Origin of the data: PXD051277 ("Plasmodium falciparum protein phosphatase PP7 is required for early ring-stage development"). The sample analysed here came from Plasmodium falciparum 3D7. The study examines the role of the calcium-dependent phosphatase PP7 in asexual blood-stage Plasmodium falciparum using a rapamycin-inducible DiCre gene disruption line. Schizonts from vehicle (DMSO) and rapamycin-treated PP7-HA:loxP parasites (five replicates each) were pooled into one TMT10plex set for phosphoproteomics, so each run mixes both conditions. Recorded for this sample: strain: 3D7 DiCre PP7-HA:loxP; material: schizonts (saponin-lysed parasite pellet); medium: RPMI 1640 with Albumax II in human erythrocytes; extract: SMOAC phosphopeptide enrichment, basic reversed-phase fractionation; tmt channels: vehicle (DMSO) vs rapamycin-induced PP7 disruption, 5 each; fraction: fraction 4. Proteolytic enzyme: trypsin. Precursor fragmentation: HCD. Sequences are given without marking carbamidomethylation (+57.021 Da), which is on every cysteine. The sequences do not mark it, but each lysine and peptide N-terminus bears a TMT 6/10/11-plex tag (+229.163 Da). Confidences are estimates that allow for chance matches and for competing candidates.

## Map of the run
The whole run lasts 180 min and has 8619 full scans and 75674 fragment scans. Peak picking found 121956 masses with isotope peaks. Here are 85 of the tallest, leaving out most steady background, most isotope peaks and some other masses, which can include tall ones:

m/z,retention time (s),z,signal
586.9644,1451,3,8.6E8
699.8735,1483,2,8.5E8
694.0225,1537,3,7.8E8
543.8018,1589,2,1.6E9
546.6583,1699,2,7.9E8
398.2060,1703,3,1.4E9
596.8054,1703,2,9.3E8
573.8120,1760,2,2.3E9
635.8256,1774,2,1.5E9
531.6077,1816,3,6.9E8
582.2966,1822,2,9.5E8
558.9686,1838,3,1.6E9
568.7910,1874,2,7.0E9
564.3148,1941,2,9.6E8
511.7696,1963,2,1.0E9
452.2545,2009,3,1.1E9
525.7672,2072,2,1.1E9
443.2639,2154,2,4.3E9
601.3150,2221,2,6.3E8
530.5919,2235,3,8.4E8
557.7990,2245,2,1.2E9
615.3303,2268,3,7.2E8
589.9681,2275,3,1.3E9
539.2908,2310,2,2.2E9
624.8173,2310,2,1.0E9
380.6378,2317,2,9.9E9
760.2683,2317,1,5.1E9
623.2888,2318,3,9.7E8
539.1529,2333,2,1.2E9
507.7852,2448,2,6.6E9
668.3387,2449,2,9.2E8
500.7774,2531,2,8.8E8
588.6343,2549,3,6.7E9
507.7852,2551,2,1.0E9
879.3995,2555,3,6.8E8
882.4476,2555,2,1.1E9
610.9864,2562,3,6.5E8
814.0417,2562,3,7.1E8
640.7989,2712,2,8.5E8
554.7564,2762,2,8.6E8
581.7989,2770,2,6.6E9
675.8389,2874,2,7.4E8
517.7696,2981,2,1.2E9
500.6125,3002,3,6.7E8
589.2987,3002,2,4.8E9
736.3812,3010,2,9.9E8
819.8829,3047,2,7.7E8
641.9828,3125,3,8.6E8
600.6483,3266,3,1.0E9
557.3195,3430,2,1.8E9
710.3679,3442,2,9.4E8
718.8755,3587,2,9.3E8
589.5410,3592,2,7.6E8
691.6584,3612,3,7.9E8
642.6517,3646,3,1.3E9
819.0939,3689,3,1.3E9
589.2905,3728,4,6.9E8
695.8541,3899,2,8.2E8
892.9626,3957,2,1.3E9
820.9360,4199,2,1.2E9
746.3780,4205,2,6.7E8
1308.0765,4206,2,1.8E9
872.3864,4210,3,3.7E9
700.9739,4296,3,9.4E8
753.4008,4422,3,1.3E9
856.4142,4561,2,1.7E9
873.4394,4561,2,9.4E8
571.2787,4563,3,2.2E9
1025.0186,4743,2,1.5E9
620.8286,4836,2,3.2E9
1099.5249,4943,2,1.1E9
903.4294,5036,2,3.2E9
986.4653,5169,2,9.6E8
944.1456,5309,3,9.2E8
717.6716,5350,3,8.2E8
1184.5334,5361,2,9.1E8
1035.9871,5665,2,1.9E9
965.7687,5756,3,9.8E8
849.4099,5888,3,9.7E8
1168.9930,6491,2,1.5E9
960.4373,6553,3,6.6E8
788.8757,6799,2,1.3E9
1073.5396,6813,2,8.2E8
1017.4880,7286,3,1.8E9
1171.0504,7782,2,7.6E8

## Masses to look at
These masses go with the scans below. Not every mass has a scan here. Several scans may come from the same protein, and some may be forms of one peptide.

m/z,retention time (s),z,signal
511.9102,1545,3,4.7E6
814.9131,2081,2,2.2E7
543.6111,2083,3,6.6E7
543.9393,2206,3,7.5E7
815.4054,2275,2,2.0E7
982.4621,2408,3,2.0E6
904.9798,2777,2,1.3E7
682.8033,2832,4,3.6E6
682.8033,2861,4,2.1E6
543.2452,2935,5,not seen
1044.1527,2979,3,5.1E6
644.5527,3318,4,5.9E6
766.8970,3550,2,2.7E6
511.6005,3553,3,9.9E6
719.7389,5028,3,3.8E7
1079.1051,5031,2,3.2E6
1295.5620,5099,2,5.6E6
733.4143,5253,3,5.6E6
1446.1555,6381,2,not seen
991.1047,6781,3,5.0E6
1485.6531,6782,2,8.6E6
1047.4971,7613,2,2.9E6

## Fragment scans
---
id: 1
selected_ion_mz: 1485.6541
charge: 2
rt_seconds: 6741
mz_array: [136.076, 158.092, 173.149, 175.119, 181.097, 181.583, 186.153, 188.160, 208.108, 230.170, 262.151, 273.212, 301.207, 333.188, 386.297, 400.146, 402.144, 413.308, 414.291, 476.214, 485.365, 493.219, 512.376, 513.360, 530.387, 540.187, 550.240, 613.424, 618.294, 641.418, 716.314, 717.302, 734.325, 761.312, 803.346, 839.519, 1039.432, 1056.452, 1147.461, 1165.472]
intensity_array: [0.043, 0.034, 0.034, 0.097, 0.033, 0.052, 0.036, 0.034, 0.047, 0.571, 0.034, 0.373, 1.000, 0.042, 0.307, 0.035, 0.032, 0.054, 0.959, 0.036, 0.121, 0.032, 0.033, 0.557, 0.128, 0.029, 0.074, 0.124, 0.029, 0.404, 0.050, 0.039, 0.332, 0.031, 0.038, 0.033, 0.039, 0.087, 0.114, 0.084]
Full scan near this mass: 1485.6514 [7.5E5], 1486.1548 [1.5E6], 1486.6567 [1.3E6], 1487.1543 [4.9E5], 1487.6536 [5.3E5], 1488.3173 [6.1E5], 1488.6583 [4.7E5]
Leading candidate: AIVQPTYNS[+79.9663]SEILPSCS[+79.9663]PSGCASR - 35%; else AIVQPTYNSS[+79.9663]EILPSCS[+79.9663]PSGCASR - 30%; else AIVQPTY[+79.9663]NSSEILPSCS[+79.9663]PSGCASR - 10%
Too few site-determining ions to place the modification firmly.
From: Pv-fam-g protein (PF3D7_1455300, Q8IKS5), if the peptide is right
Matched peaks under the best match:
y1: 175.119
y2: 262.151
y3: 333.188
y4: 493.219
y5: 550.240
y7: 734.325
b1: 301.207
b2: 414.291
b3: 513.360
b4: 641.418
b6: 839.519
y1-17: 158.092
y7-18: 716.314
y7-17: 717.302
y8-98: 803.346
y11-98: 1147.461
a1: 273.212
a2: 386.297
a3: 485.365
a4: 613.424
internal PSGC: 402.144
internal PTYN: 476.214
immonium Y: 136.076
whole tag: 230.170

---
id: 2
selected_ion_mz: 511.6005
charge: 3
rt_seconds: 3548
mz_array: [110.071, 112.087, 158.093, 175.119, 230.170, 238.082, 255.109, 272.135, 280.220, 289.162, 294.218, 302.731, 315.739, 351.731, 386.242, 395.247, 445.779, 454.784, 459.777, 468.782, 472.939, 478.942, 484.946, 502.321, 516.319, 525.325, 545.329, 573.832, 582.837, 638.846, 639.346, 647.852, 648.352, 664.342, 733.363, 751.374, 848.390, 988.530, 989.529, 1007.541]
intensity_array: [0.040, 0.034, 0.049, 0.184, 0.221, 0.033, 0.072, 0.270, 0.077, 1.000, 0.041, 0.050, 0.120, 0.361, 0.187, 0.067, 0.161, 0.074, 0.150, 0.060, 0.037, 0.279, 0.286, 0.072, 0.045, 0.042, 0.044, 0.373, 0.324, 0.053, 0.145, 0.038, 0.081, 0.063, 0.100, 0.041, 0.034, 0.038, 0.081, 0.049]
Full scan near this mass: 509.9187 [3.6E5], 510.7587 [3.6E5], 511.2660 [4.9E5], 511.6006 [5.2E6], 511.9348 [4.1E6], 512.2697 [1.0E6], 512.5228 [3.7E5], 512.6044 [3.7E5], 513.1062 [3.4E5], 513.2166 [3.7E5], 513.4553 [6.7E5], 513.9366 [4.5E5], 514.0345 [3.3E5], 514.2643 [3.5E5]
Leading candidate: KDS[+79.9663]FLDNR - 99%
From: Pv-fam-g protein (PF3D7_1455300, Q8IKS5)
Matched peaks:
y1: 175.119
y2: 289.162
y5: 664.342
b1^2+: 294.218
b2^2+: 351.731
y1-17: 158.093
y2-17: 272.135
y6-98: 733.363
y7-98: 848.390
b3-98^2+: 386.242
b4-98^2+: 459.777
b5-98^2+: 516.319
b6-98^2+: 573.832
parent-98^3+: 478.942
immonium R-17: 112.087
whole tag: 230.170

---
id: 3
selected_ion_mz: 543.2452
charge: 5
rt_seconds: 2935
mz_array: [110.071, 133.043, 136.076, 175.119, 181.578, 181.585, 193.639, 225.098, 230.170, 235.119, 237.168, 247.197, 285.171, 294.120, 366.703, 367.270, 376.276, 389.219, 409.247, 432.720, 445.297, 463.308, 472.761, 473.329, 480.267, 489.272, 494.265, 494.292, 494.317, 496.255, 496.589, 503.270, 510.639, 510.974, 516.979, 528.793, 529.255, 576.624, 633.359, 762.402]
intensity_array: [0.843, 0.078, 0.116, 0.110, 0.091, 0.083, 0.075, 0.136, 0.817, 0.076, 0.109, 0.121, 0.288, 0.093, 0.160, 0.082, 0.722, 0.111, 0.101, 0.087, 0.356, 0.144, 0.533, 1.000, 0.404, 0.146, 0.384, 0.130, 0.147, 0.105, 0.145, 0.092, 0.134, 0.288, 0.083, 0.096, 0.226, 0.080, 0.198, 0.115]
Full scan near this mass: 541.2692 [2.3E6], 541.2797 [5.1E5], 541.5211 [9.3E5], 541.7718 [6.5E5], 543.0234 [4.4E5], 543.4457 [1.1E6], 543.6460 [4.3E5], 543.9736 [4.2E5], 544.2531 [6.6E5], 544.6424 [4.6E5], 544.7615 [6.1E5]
Leading candidate: RNS[+79.9663]YINPHS[+79.9663]HSMHECPK - 60%; else RNS[+79.9663]YINPHSHS[+79.9663]MHECPK - 40%
Too few site-determining ions to place the modification firmly.
From: Pv-fam-g protein (PF3D7_1455300, Q8IKS5)
Matched peaks under the best match:
y1: 376.276
y2: 473.329
y2^2+: 237.168
y3: 633.359
y4: 762.402
b1^2+: 193.639
b6^2+: 529.255
b3-98^2+: 285.171
b4-98^2+: 366.703
b6-98^2+: 480.267
b7-98^2+: 528.793
internal HS: 225.098
internal PH: 235.119
immonium H: 110.071
immonium C(cam): 133.043
immonium Y: 136.076
whole tag: 230.170

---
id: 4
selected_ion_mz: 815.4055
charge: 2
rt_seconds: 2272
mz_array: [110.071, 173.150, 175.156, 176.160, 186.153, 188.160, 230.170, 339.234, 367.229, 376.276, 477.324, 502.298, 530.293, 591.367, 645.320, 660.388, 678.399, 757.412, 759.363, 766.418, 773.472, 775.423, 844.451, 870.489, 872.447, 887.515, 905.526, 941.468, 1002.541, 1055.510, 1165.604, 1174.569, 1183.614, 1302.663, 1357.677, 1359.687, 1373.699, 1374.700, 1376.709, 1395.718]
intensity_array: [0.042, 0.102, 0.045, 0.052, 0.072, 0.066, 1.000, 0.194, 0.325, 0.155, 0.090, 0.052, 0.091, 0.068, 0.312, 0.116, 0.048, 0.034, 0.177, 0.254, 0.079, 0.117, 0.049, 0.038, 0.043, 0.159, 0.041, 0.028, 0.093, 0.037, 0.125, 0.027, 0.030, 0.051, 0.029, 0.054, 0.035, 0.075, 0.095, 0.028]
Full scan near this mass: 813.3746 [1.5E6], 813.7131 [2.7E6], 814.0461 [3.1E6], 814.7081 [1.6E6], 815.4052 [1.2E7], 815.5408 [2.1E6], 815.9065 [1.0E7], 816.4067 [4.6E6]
Leading candidate: HY[+79.9663]N[+0.9840]NISNTK - 60%; else HYNNIS[+79.9663]NTK picked at isotope +1 - 15%
From: Pv-fam-g protein (PF3D7_1455300, Q8IKS5), if the peptide is right
Matched peaks under the best match:
y1: 376.276
y2: 477.324
y3: 591.367
y4: 678.399
y6: 905.526
b1: 367.229
y4-18: 660.388
y5-18: 773.472
y6-18: 887.515
y7-18: 1002.541
a1: 339.234
parent-98^2+: 766.418
immonium H: 110.071
whole tag: 230.170

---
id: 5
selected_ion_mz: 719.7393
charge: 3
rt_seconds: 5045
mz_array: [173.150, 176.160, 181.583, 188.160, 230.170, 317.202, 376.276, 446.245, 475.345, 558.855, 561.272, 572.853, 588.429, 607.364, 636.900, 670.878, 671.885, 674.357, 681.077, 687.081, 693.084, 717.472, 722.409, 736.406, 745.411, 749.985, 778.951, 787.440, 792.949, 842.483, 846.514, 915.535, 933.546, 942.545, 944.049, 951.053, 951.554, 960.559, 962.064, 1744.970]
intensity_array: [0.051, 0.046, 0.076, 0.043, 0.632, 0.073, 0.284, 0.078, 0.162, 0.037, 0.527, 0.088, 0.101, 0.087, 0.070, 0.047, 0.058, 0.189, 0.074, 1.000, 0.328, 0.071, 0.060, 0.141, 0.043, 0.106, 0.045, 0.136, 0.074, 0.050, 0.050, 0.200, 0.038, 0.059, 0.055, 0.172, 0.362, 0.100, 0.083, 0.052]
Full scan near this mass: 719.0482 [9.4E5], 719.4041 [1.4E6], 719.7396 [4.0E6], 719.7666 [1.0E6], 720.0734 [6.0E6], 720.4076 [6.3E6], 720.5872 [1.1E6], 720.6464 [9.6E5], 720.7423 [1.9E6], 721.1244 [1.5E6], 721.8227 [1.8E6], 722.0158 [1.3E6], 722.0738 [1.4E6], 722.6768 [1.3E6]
Leading candidate: SEDIIKS[+79.9663]EEIVK - 99%
From: Kelch domain-containing protein, putative (PF3D7_1125700, Q8IIA7)
Matched peaks:
y1: 376.276
y2: 475.345
y3: 588.429
y4: 717.472
y5: 846.514
b1: 317.202
b2: 446.245
b3: 561.272
b4: 674.357
b5: 787.440
b6^2+: 572.853
y6-98: 915.535
y7-98^2+: 636.900
y9-98^2+: 749.985
b7-98^2+: 607.364
b8-98^2+: 671.885
b9-98^2+: 736.406
b10-98^2+: 792.949
b11-98^2+: 842.483
parent-98^3+: 687.081
whole tag: 230.170

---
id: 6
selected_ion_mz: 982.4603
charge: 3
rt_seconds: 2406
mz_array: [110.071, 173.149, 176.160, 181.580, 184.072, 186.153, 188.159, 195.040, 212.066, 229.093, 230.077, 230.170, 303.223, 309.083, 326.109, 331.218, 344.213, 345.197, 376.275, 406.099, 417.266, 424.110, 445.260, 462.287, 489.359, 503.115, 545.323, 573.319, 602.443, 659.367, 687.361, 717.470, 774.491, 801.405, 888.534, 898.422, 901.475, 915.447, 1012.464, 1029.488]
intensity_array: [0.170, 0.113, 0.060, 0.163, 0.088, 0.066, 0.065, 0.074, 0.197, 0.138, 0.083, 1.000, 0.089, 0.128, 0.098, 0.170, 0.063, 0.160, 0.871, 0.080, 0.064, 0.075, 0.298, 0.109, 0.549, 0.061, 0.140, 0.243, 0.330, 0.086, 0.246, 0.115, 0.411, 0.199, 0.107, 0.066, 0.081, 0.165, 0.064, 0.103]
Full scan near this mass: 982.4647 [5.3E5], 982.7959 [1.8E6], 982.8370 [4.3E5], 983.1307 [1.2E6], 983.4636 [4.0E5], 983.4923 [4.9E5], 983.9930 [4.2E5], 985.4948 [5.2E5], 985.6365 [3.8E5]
Leading candidate: TNQNNNNNNDNNNDNNNGDILK - 99%
From: Kelch domain-containing protein, putative (PF3D7_1125700, Q8IIA7)
Matched peaks:
y1: 376.275
y2: 489.359
y3: 602.443
y4: 717.470
y5: 774.491
y6: 888.534
b1: 331.218
b2: 445.260
b3: 573.319
b4: 687.361
b5: 801.405
b6: 915.447
b7: 1029.488
b6-17: 898.422
b7-17: 1012.464
a1: 303.223
a2: 417.266
a3: 545.323
a4: 659.367
internal NN: 229.093
internal ND: 230.077
whole tag: 230.170

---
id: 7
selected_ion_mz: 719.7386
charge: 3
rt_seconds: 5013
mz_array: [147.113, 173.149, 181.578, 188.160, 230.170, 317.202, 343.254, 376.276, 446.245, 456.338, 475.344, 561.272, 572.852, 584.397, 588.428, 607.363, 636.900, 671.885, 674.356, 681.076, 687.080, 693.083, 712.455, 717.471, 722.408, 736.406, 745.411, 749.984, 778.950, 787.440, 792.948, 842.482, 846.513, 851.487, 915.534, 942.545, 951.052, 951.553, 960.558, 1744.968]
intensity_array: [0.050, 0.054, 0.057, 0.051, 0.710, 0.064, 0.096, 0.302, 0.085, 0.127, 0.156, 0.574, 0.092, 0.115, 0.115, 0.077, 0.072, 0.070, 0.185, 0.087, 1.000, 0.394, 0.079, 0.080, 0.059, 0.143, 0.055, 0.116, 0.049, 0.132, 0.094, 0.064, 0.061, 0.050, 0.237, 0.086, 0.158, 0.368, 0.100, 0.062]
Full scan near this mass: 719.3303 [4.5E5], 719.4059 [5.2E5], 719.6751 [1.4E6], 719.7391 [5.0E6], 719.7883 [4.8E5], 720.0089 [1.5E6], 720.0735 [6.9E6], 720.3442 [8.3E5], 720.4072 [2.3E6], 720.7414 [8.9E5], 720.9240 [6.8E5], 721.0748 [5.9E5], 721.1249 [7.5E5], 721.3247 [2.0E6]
The same precursor as scan 5. Recurring here: scan 5's b4, b5, b6^2+, y1, y2, y3, y4 and y5.
Leading candidate: SEDIIKS[+79.9663]EEIVK - 99%
From: Kelch domain-containing protein, putative (PF3D7_1125700, Q8IIA7)
Matched peaks:
y1: 376.276
y2: 475.344
y3: 588.428
y4: 717.471
y5: 846.513
b1: 317.202
b2: 446.245
b3: 561.272
b4: 674.356
b5: 787.440
b6^2+: 572.852
y6-98: 915.534
y7-98^2+: 636.900
y9-98^2+: 749.984
b7-98^2+: 607.363
b8-98^2+: 671.885
b9-98^2+: 736.406
b10-98^2+: 792.948
b11-98^2+: 842.482
parent-98^3+: 687.080
whole tag: 230.170

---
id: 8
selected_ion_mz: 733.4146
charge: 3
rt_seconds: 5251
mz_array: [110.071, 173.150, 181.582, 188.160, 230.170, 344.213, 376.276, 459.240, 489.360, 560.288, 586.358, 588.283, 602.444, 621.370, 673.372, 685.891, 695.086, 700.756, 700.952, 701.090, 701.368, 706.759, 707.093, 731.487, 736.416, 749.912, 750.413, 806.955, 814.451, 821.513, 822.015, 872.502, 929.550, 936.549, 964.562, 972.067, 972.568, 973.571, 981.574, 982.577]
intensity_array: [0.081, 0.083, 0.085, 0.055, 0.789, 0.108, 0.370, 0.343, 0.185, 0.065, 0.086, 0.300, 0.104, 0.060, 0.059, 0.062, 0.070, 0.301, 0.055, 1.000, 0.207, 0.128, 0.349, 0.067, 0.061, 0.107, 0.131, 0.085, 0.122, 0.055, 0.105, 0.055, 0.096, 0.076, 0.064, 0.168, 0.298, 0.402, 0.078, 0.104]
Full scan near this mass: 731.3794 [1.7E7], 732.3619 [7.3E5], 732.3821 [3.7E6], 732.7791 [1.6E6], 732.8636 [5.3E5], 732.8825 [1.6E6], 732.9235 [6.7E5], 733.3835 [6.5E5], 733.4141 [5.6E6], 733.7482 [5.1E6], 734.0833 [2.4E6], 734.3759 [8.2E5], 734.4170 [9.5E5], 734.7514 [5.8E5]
Leading candidate: NDEIIKS[+79.9663]EEIIK - 99%
From: Kelch domain-containing protein, putative (PF3D7_1125700, Q8IIA7)
Matched peaks:
y1: 376.276
y2: 489.360
y3: 602.444
y4: 731.487
b1: 344.213
b2: 459.240
b3: 588.283
b4: 701.368
b5: 814.451
b6^2+: 586.358
y6-98: 929.550
y10-98^2+: 821.513
b9-98^2+: 749.912
a3: 560.288
a4: 673.372
parent-98^3+: 700.756
whole tag: 230.170
b9-98^2+ M+1: 750.413
y10-98^2+ M+1: 822.015

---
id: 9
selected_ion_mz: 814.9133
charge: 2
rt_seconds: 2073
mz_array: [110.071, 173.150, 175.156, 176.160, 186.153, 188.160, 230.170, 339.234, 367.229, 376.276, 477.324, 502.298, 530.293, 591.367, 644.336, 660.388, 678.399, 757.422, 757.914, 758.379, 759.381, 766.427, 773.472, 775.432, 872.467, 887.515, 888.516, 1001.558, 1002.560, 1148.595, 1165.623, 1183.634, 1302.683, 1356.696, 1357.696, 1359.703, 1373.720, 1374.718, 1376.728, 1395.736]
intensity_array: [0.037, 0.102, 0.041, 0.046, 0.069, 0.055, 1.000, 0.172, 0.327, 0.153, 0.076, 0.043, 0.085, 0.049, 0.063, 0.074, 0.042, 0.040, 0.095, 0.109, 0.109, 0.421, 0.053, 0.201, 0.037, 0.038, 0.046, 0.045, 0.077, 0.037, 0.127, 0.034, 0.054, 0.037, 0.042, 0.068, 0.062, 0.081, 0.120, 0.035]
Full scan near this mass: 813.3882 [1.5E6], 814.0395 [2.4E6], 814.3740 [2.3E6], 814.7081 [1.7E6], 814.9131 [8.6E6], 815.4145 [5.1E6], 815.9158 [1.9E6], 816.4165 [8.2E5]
Leading candidate: HYNNIS[+79.9663]NTK - 99%
From: Pv-fam-g protein (PF3D7_1455300, Q8IKS5)
Matched peaks:
y1: 376.276
y2: 477.324
y3: 591.367
b1: 367.229
b2: 530.293
b3: 644.336
b4: 758.379
y4-98: 660.388
y5-98: 773.472
y6-98: 887.515
y7-98: 1001.558
a1: 339.234
a2: 502.298
immonium H: 110.071
whole tag: 230.170

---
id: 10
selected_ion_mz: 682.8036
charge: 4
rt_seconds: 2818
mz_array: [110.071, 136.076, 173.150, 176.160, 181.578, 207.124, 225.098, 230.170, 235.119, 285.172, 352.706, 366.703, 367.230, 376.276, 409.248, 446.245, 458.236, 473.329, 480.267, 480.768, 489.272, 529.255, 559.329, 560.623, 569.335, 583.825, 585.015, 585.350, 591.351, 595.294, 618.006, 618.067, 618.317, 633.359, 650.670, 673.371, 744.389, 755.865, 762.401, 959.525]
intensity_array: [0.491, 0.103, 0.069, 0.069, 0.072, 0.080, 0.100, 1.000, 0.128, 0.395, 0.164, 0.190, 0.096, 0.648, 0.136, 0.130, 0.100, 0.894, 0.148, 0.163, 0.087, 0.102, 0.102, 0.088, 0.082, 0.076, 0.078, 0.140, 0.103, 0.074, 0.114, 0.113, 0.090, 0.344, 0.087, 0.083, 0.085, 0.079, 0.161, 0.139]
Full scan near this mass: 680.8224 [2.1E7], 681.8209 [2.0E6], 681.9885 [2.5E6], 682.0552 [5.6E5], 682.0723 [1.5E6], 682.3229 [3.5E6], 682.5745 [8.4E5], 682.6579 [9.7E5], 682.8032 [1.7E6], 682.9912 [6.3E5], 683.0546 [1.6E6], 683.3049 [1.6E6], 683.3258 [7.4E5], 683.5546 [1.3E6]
Leading candidate: RNS[+79.9663]YINPHS[+79.9663]HSM[+15.9949]HECPK - 50%; else RNS[+79.9663]YINPHSHS[+79.9663]M[+15.9949]HECPK - 40%
Too few site-determining ions to place the modification firmly.
From: Pv-fam-g protein (PF3D7_1455300, Q8IKS5)
Matched peaks under the best match:
y1: 376.276
y2: 473.329
y3: 633.359
y4: 762.401
b6^2+: 529.255
y4-18: 744.389
b3-98: 569.335
b3-98^2+: 285.172
b4-98^2+: 366.703
b6-98: 959.525
b6-98^2+: 480.267
internal PH-28: 207.124
internal HS: 225.098
internal PH: 235.119
immonium H: 110.071
immonium Y: 136.076
whole tag: 230.170
b6-98^2+ M+1: 480.768

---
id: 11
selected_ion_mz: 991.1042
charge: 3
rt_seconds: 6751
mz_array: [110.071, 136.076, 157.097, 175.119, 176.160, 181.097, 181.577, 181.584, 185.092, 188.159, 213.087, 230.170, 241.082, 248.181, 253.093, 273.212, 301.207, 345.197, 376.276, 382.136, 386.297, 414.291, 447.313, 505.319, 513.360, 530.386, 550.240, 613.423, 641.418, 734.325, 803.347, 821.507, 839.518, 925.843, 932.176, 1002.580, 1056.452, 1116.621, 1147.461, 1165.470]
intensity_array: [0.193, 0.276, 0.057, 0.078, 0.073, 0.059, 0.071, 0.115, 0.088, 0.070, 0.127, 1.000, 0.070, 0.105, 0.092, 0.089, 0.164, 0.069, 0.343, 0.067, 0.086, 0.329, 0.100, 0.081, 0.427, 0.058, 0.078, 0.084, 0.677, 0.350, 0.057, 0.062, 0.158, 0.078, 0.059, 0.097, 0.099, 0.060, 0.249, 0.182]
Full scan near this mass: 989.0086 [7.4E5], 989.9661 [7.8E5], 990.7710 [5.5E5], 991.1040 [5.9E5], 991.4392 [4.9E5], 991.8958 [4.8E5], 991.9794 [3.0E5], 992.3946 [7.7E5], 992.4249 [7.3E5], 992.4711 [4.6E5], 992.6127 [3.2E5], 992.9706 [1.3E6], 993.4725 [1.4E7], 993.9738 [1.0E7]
Leading candidate: AIVQPTYNSS[+79.9663]EILPSCS[+79.9663]PSGCASR picked at isotope +1 - 40%; else AIVQPTYNS[+79.9663]SEILPSCS[+79.9663]PSGCASR picked at isotope +1 - 40%; else AIVQPTYNS[+79.9663]S[+79.9663]EILPSCSPSGCASR picked at isotope +1 - 10%
Too few site-determining ions to place the modification firmly.
From: Pv-fam-g protein (PF3D7_1455300, Q8IKS5)
Matched peaks under the best match:
y1: 175.119
y5: 550.240
y7: 734.325
b1: 301.207
b2: 414.291
b3: 513.360
b4: 641.418
b6: 839.518
b7: 1002.580
b8: 1116.621
y8-98: 803.347
y11-98: 1147.461
b6-18: 821.507
a1: 273.212
a2: 386.297
a4: 613.423
internal PS-28: 157.097
internal PS: 185.092
immonium Y: 136.076
whole tag: 230.170

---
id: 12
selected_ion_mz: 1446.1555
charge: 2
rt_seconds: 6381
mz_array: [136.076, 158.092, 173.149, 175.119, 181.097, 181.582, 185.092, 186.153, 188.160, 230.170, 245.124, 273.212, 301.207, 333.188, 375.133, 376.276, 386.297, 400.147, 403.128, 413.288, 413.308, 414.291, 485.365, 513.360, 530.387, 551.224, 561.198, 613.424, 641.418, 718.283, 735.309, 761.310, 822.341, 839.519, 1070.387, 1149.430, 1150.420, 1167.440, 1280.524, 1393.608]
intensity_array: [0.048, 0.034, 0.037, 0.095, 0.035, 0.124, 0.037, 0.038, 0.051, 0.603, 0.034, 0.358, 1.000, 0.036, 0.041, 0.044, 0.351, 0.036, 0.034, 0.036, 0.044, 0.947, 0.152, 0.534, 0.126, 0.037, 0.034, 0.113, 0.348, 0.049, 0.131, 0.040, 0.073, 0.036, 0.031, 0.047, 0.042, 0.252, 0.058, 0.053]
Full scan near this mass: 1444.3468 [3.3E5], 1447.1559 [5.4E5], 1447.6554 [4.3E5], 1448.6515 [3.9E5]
Leading candidate: AIVQPTYN[+0.9840]S[+79.9663]SEILPSCSPSGCASR - 15%; else AIVQPTYNSSEILPSCS[+79.9663]PSGCASR picked at isotope +1 - 15%; else AIVQPTYNSSEILPSCSPS[+79.9663]GCASR picked at isotope +1 - 10%; else AIVQPTYNSSEILPS[+79.9663]CSPSGCASR picked at isotope +1 - 5%
From: Pv-fam-g protein (PF3D7_1455300, Q8IKS5), if the peptide is right
Matched peaks under the best match:
y1: 175.119
y3: 333.188
b1: 301.207
b2: 414.291
b3: 513.360
b4: 641.418
b6: 839.519
y1-17: 158.092
y2-17: 245.124
a1: 273.212
a2: 386.297
a3: 485.365
a4: 613.424
internal PS: 185.092
immonium Y: 136.076
whole tag: 230.170

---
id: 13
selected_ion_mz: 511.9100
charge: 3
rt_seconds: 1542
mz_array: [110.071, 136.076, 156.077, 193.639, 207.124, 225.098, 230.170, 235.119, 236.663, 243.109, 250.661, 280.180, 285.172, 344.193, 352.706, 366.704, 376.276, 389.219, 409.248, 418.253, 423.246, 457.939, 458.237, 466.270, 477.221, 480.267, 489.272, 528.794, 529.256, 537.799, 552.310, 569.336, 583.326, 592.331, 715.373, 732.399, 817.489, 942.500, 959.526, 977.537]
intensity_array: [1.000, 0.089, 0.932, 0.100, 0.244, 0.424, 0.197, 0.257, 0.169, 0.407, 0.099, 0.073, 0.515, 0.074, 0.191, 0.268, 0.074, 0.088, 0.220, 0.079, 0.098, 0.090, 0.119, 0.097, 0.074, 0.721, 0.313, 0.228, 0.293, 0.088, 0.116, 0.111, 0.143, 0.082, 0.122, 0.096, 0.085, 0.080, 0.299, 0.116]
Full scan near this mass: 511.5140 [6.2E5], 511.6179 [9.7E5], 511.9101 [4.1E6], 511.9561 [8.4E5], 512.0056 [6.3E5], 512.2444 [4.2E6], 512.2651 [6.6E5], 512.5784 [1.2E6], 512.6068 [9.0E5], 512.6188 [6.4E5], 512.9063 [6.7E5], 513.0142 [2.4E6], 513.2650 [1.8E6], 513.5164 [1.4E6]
Leading candidate: RNS[+79.9663]YINPHSH - 99%
From: Pv-fam-g protein (PF3D7_1455300, Q8IKS5)
Matched peaks:
y1: 156.077
y2: 243.109
y4: 477.221
b1^2+: 193.639
b2^2+: 250.661
b6^2+: 529.256
y2-18: 225.098
b3-98: 569.336
b3-98^2+: 285.172
b4-98: 732.399
b4-98^2+: 366.704
b5-98^2+: 423.246
b6-98: 959.526
b6-98^2+: 480.267
b7-98^2+: 528.794
internal PH-28: 207.124
internal PH: 235.119
immonium H: 110.071
immonium Y: 136.076
whole tag: 230.170

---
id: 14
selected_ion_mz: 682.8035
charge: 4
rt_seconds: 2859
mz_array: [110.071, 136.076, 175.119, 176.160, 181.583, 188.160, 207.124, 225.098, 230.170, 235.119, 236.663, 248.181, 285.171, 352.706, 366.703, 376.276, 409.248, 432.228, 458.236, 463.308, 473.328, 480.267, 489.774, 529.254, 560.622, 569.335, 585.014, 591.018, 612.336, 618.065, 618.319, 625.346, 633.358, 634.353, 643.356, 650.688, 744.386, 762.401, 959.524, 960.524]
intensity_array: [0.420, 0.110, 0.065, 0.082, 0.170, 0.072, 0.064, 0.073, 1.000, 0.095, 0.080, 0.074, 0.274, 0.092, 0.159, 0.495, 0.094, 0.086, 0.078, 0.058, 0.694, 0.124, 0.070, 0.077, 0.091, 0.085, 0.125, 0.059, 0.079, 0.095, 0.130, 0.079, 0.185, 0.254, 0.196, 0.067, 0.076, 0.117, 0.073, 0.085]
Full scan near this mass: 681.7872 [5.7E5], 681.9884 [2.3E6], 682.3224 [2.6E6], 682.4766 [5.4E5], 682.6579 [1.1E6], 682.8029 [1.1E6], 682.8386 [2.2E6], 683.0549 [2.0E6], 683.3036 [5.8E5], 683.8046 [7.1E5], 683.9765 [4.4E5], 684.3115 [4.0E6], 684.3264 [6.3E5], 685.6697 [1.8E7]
Leading candidate: RNS[+79.9663]YINPHS[+79.9663]HSM[+15.9949]HECPK - 50%; else RNS[+79.9663]YINPHSHS[+79.9663]M[+15.9949]HECPK - 40%
Too few site-determining ions to place the modification firmly.
From: Pv-fam-g protein (PF3D7_1455300, Q8IKS5)
Matched peaks under the best match:
y1: 376.276
y2: 473.328
y3: 633.358
y4: 762.401
b6^2+: 529.254
y4-18: 744.386
b3-98: 569.335
b3-98^2+: 285.171
b4-98^2+: 366.703
b6-98: 959.524
b6-98^2+: 480.267
internal PH-28: 207.124
internal HS: 225.098
internal PH: 235.119
immonium H: 110.071
immonium Y: 136.076
whole tag: 230.170
b6-98 M+1: 960.524

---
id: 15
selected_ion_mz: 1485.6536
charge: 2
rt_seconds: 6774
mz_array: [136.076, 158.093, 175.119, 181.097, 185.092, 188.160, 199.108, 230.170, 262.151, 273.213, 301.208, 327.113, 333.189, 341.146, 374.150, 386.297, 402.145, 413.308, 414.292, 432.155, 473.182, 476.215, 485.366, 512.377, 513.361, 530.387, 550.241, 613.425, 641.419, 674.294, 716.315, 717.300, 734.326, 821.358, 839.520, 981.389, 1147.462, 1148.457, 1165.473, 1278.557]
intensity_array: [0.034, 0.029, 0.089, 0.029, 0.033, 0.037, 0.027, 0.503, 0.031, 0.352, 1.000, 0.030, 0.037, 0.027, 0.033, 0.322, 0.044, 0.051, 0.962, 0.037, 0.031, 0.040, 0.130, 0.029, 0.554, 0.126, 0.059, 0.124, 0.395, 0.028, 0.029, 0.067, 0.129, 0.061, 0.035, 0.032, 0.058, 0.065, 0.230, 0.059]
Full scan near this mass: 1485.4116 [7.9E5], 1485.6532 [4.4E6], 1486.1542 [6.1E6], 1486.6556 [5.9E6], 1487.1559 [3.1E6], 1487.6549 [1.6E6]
Leading candidate: AIVQPTY[+79.9663]NSS[+79.9663]EILPSCSPSGCASR - 30%; else AIVQPTY[+79.9663]NS[+79.9663]SEILPSCSPSGCASR - 30%; else AIVQPTYNS[+79.9663]S[+79.9663]EILPSCSPSGCASR - 30%
Too few site-determining ions to place the modification firmly.
From: Pv-fam-g protein (PF3D7_1455300, Q8IKS5)
Matched peaks under the best match:
y1: 175.119
y2: 262.151
y3: 333.189
y5: 550.241
y7: 734.326
y8: 821.358
y9: 981.389
y11: 1165.473
y12: 1278.557
b1: 301.208
b2: 414.292
b3: 513.361
b4: 641.419
b6: 839.520
y1-17: 158.093
y7-18: 716.315
y7-17: 717.300
y11-18: 1147.462
y11-17: 1148.457
a1: 273.213
a2: 386.297
a3: 485.366
a4: 613.425
internal PT-18: 181.097
internal PS: 185.092
internal PT: 199.108
internal PSGC: 402.145
internal PSCS: 432.155
internal PSGCA: 473.182
immonium Y: 136.076
whole tag: 230.170

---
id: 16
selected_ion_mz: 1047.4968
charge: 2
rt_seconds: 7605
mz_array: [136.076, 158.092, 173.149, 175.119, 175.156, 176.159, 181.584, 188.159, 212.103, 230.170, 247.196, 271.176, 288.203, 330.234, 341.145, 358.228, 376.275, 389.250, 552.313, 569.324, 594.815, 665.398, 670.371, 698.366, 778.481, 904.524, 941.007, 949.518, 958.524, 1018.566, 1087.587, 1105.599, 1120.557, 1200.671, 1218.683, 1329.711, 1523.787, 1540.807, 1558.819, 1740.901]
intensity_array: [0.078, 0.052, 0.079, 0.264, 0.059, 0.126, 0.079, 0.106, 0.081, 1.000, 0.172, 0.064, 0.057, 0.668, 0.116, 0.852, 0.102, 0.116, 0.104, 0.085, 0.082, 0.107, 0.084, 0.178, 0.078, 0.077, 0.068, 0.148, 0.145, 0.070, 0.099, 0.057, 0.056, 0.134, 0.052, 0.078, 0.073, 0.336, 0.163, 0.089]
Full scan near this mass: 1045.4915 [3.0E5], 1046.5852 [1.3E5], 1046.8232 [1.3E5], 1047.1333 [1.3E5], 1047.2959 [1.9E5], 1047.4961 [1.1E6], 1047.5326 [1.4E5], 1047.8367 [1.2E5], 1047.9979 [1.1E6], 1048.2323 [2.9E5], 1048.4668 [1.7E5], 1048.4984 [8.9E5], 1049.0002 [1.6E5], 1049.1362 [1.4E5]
Leading candidate: QPNEIS[+79.9663]NGS[+79.9663]ILYTLR - 99%
From: Pv-fam-g protein (PF3D7_1455300, Q8IKS5)
Matched peaks:
y1: 175.119
y2: 288.203
y3: 389.250
y4: 552.313
y5: 665.398
y6: 778.481
b1: 358.228
b3: 569.324
b4: 698.366
y1-17: 158.092
y2-17: 271.176
y8-98: 904.524
y9-98: 1018.566
a1: 330.234
a4: 670.371
internal PN: 212.103
internal PNE: 341.145
immonium Y: 136.076
whole tag: 230.170

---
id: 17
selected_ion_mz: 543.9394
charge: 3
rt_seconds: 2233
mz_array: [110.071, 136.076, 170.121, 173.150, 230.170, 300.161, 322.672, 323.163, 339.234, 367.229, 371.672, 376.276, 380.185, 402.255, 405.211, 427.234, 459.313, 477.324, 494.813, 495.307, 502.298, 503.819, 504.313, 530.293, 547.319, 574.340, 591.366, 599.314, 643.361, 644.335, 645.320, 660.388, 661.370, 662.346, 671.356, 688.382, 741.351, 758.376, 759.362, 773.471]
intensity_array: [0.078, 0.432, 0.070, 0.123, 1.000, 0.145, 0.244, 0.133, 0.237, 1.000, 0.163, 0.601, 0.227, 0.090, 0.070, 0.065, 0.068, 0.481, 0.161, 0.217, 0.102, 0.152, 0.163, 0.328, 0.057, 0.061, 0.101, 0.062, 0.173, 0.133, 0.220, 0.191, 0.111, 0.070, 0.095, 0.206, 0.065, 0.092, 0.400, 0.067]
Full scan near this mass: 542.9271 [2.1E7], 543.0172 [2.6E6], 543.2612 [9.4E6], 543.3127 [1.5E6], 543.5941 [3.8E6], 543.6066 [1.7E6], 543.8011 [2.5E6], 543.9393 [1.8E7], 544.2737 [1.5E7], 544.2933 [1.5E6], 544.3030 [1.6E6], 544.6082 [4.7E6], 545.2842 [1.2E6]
Compared with scan 9, this peptide measures about 0.98 Da heavier. The peaks in common include that scan's b1, b2, b3, y1, y2 and y3. Shifted by that mass: that scan's b4 to 759.362.
Leading candidate: HYNN[+0.9840]IS[+79.9663]NTK - 60%; else HYN[+0.9840]NIS[+79.9663]NTK - 30%
From: Pv-fam-g protein (PF3D7_1455300, Q8IKS5)
Matched peaks under the best match:
y1: 376.276
y2: 477.324
y3: 591.366
b1: 367.229
b2: 530.293
b3: 644.335
b3^2+: 322.672
b4: 759.362
b4^2+: 380.185
y2-18: 459.313
y3-17: 574.340
y4-98: 660.388
y5-98: 773.471
b4-18: 741.351
b4-17^2+: 371.672
a1: 339.234
a2: 502.298
immonium H: 110.071
immonium Y: 136.076
whole tag: 230.170

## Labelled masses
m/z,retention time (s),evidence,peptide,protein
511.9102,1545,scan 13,RNS[+79.9663]YINPHSH,Pv-fam-g protein (Q8IKS5)
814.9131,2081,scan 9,HYNNIS[+79.9663]NTK,Pv-fam-g protein (Q8IKS5)
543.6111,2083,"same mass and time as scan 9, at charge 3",HYNNIS[+79.9663]NTK,Pv-fam-g protein (Q8IKS5)
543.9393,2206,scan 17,HYNN[+0.9840]IS[+79.9663]NTK (uncertain),Pv-fam-g protein (Q8IKS5)
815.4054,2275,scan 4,HY[+79.9663]N[+0.9840]NISNTK (uncertain),"Pv-fam-g protein (Q8IKS5), if the peptide is right"
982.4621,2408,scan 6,TNQNNNNNNDNNNDNNNGDILK,"Kelch domain-containing protein, putative (Q8IIA7)"
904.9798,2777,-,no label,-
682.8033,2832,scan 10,RNS[+79.9663]YINPHS[+79.9663]HSM[+15.9949]HECPK (site uncertain),Pv-fam-g protein (Q8IKS5)
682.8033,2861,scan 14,RNS[+79.9663]YINPHS[+79.9663]HSM[+15.9949]HECPK (site uncertain),Pv-fam-g protein (Q8IKS5)
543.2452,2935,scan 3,RNS[+79.9663]YINPHS[+79.9663]HSMHECPK (site uncertain),Pv-fam-g protein (Q8IKS5)
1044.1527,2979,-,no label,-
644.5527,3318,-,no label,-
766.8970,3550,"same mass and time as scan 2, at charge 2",KDS[+79.9663]FLDNR,Pv-fam-g protein (Q8IKS5)
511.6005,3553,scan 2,KDS[+79.9663]FLDNR,Pv-fam-g protein (Q8IKS5)
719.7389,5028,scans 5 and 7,SEDIIKS[+79.9663]EEIVK,"Kelch domain-containing protein, putative (Q8IIA7)"
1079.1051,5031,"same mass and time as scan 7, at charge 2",SEDIIKS[+79.9663]EEIVK,"Kelch domain-containing protein, putative (Q8IIA7)"
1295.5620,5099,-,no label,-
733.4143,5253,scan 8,NDEIIKS[+79.9663]EEIIK,"Kelch domain-containing protein, putative (Q8IIA7)"
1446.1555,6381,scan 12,AIVQPTYN[+0.9840]S[+79.9663]SEILPSCSPSGCASR (only a guess),"Pv-fam-g protein (Q8IKS5), if the peptide is right"
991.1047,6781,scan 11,AIVQPTYNSS[+79.9663]EILPSCS[+79.9663]PSGCASR picked at isotope +1 (site uncertain),Pv-fam-g protein (Q8IKS5)
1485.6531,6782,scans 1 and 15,AIVQPTYNS[+79.9663]SEILPSCS[+79.9663]PSGCASR (only a guess),"Pv-fam-g protein (Q8IKS5), if the peptide is right"
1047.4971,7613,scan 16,QPNEIS[+79.9663]NGS[+79.9663]ILYTLR,Pv-fam-g protein (Q8IKS5)

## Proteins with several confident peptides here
- Scans 2, 3, 9, 10, 11, 13, 14, 15, 16 and 17: 6 peptides of Pv-fam-g protein (PF3D7_1455300, Q8IKS5). These scans cover residues 128-142, 290-297, 525-533, 539-562 and 573-589 of its 610 residues. Scans 1, 4 and 12 may belong here too.
- Scans 5, 6, 7 and 8: 3 peptides of Kelch domain-containing protein, putative (PF3D7_1125700, Q8IIA7). These scans cover residues 508-541 and 608-619 of its 669 residues.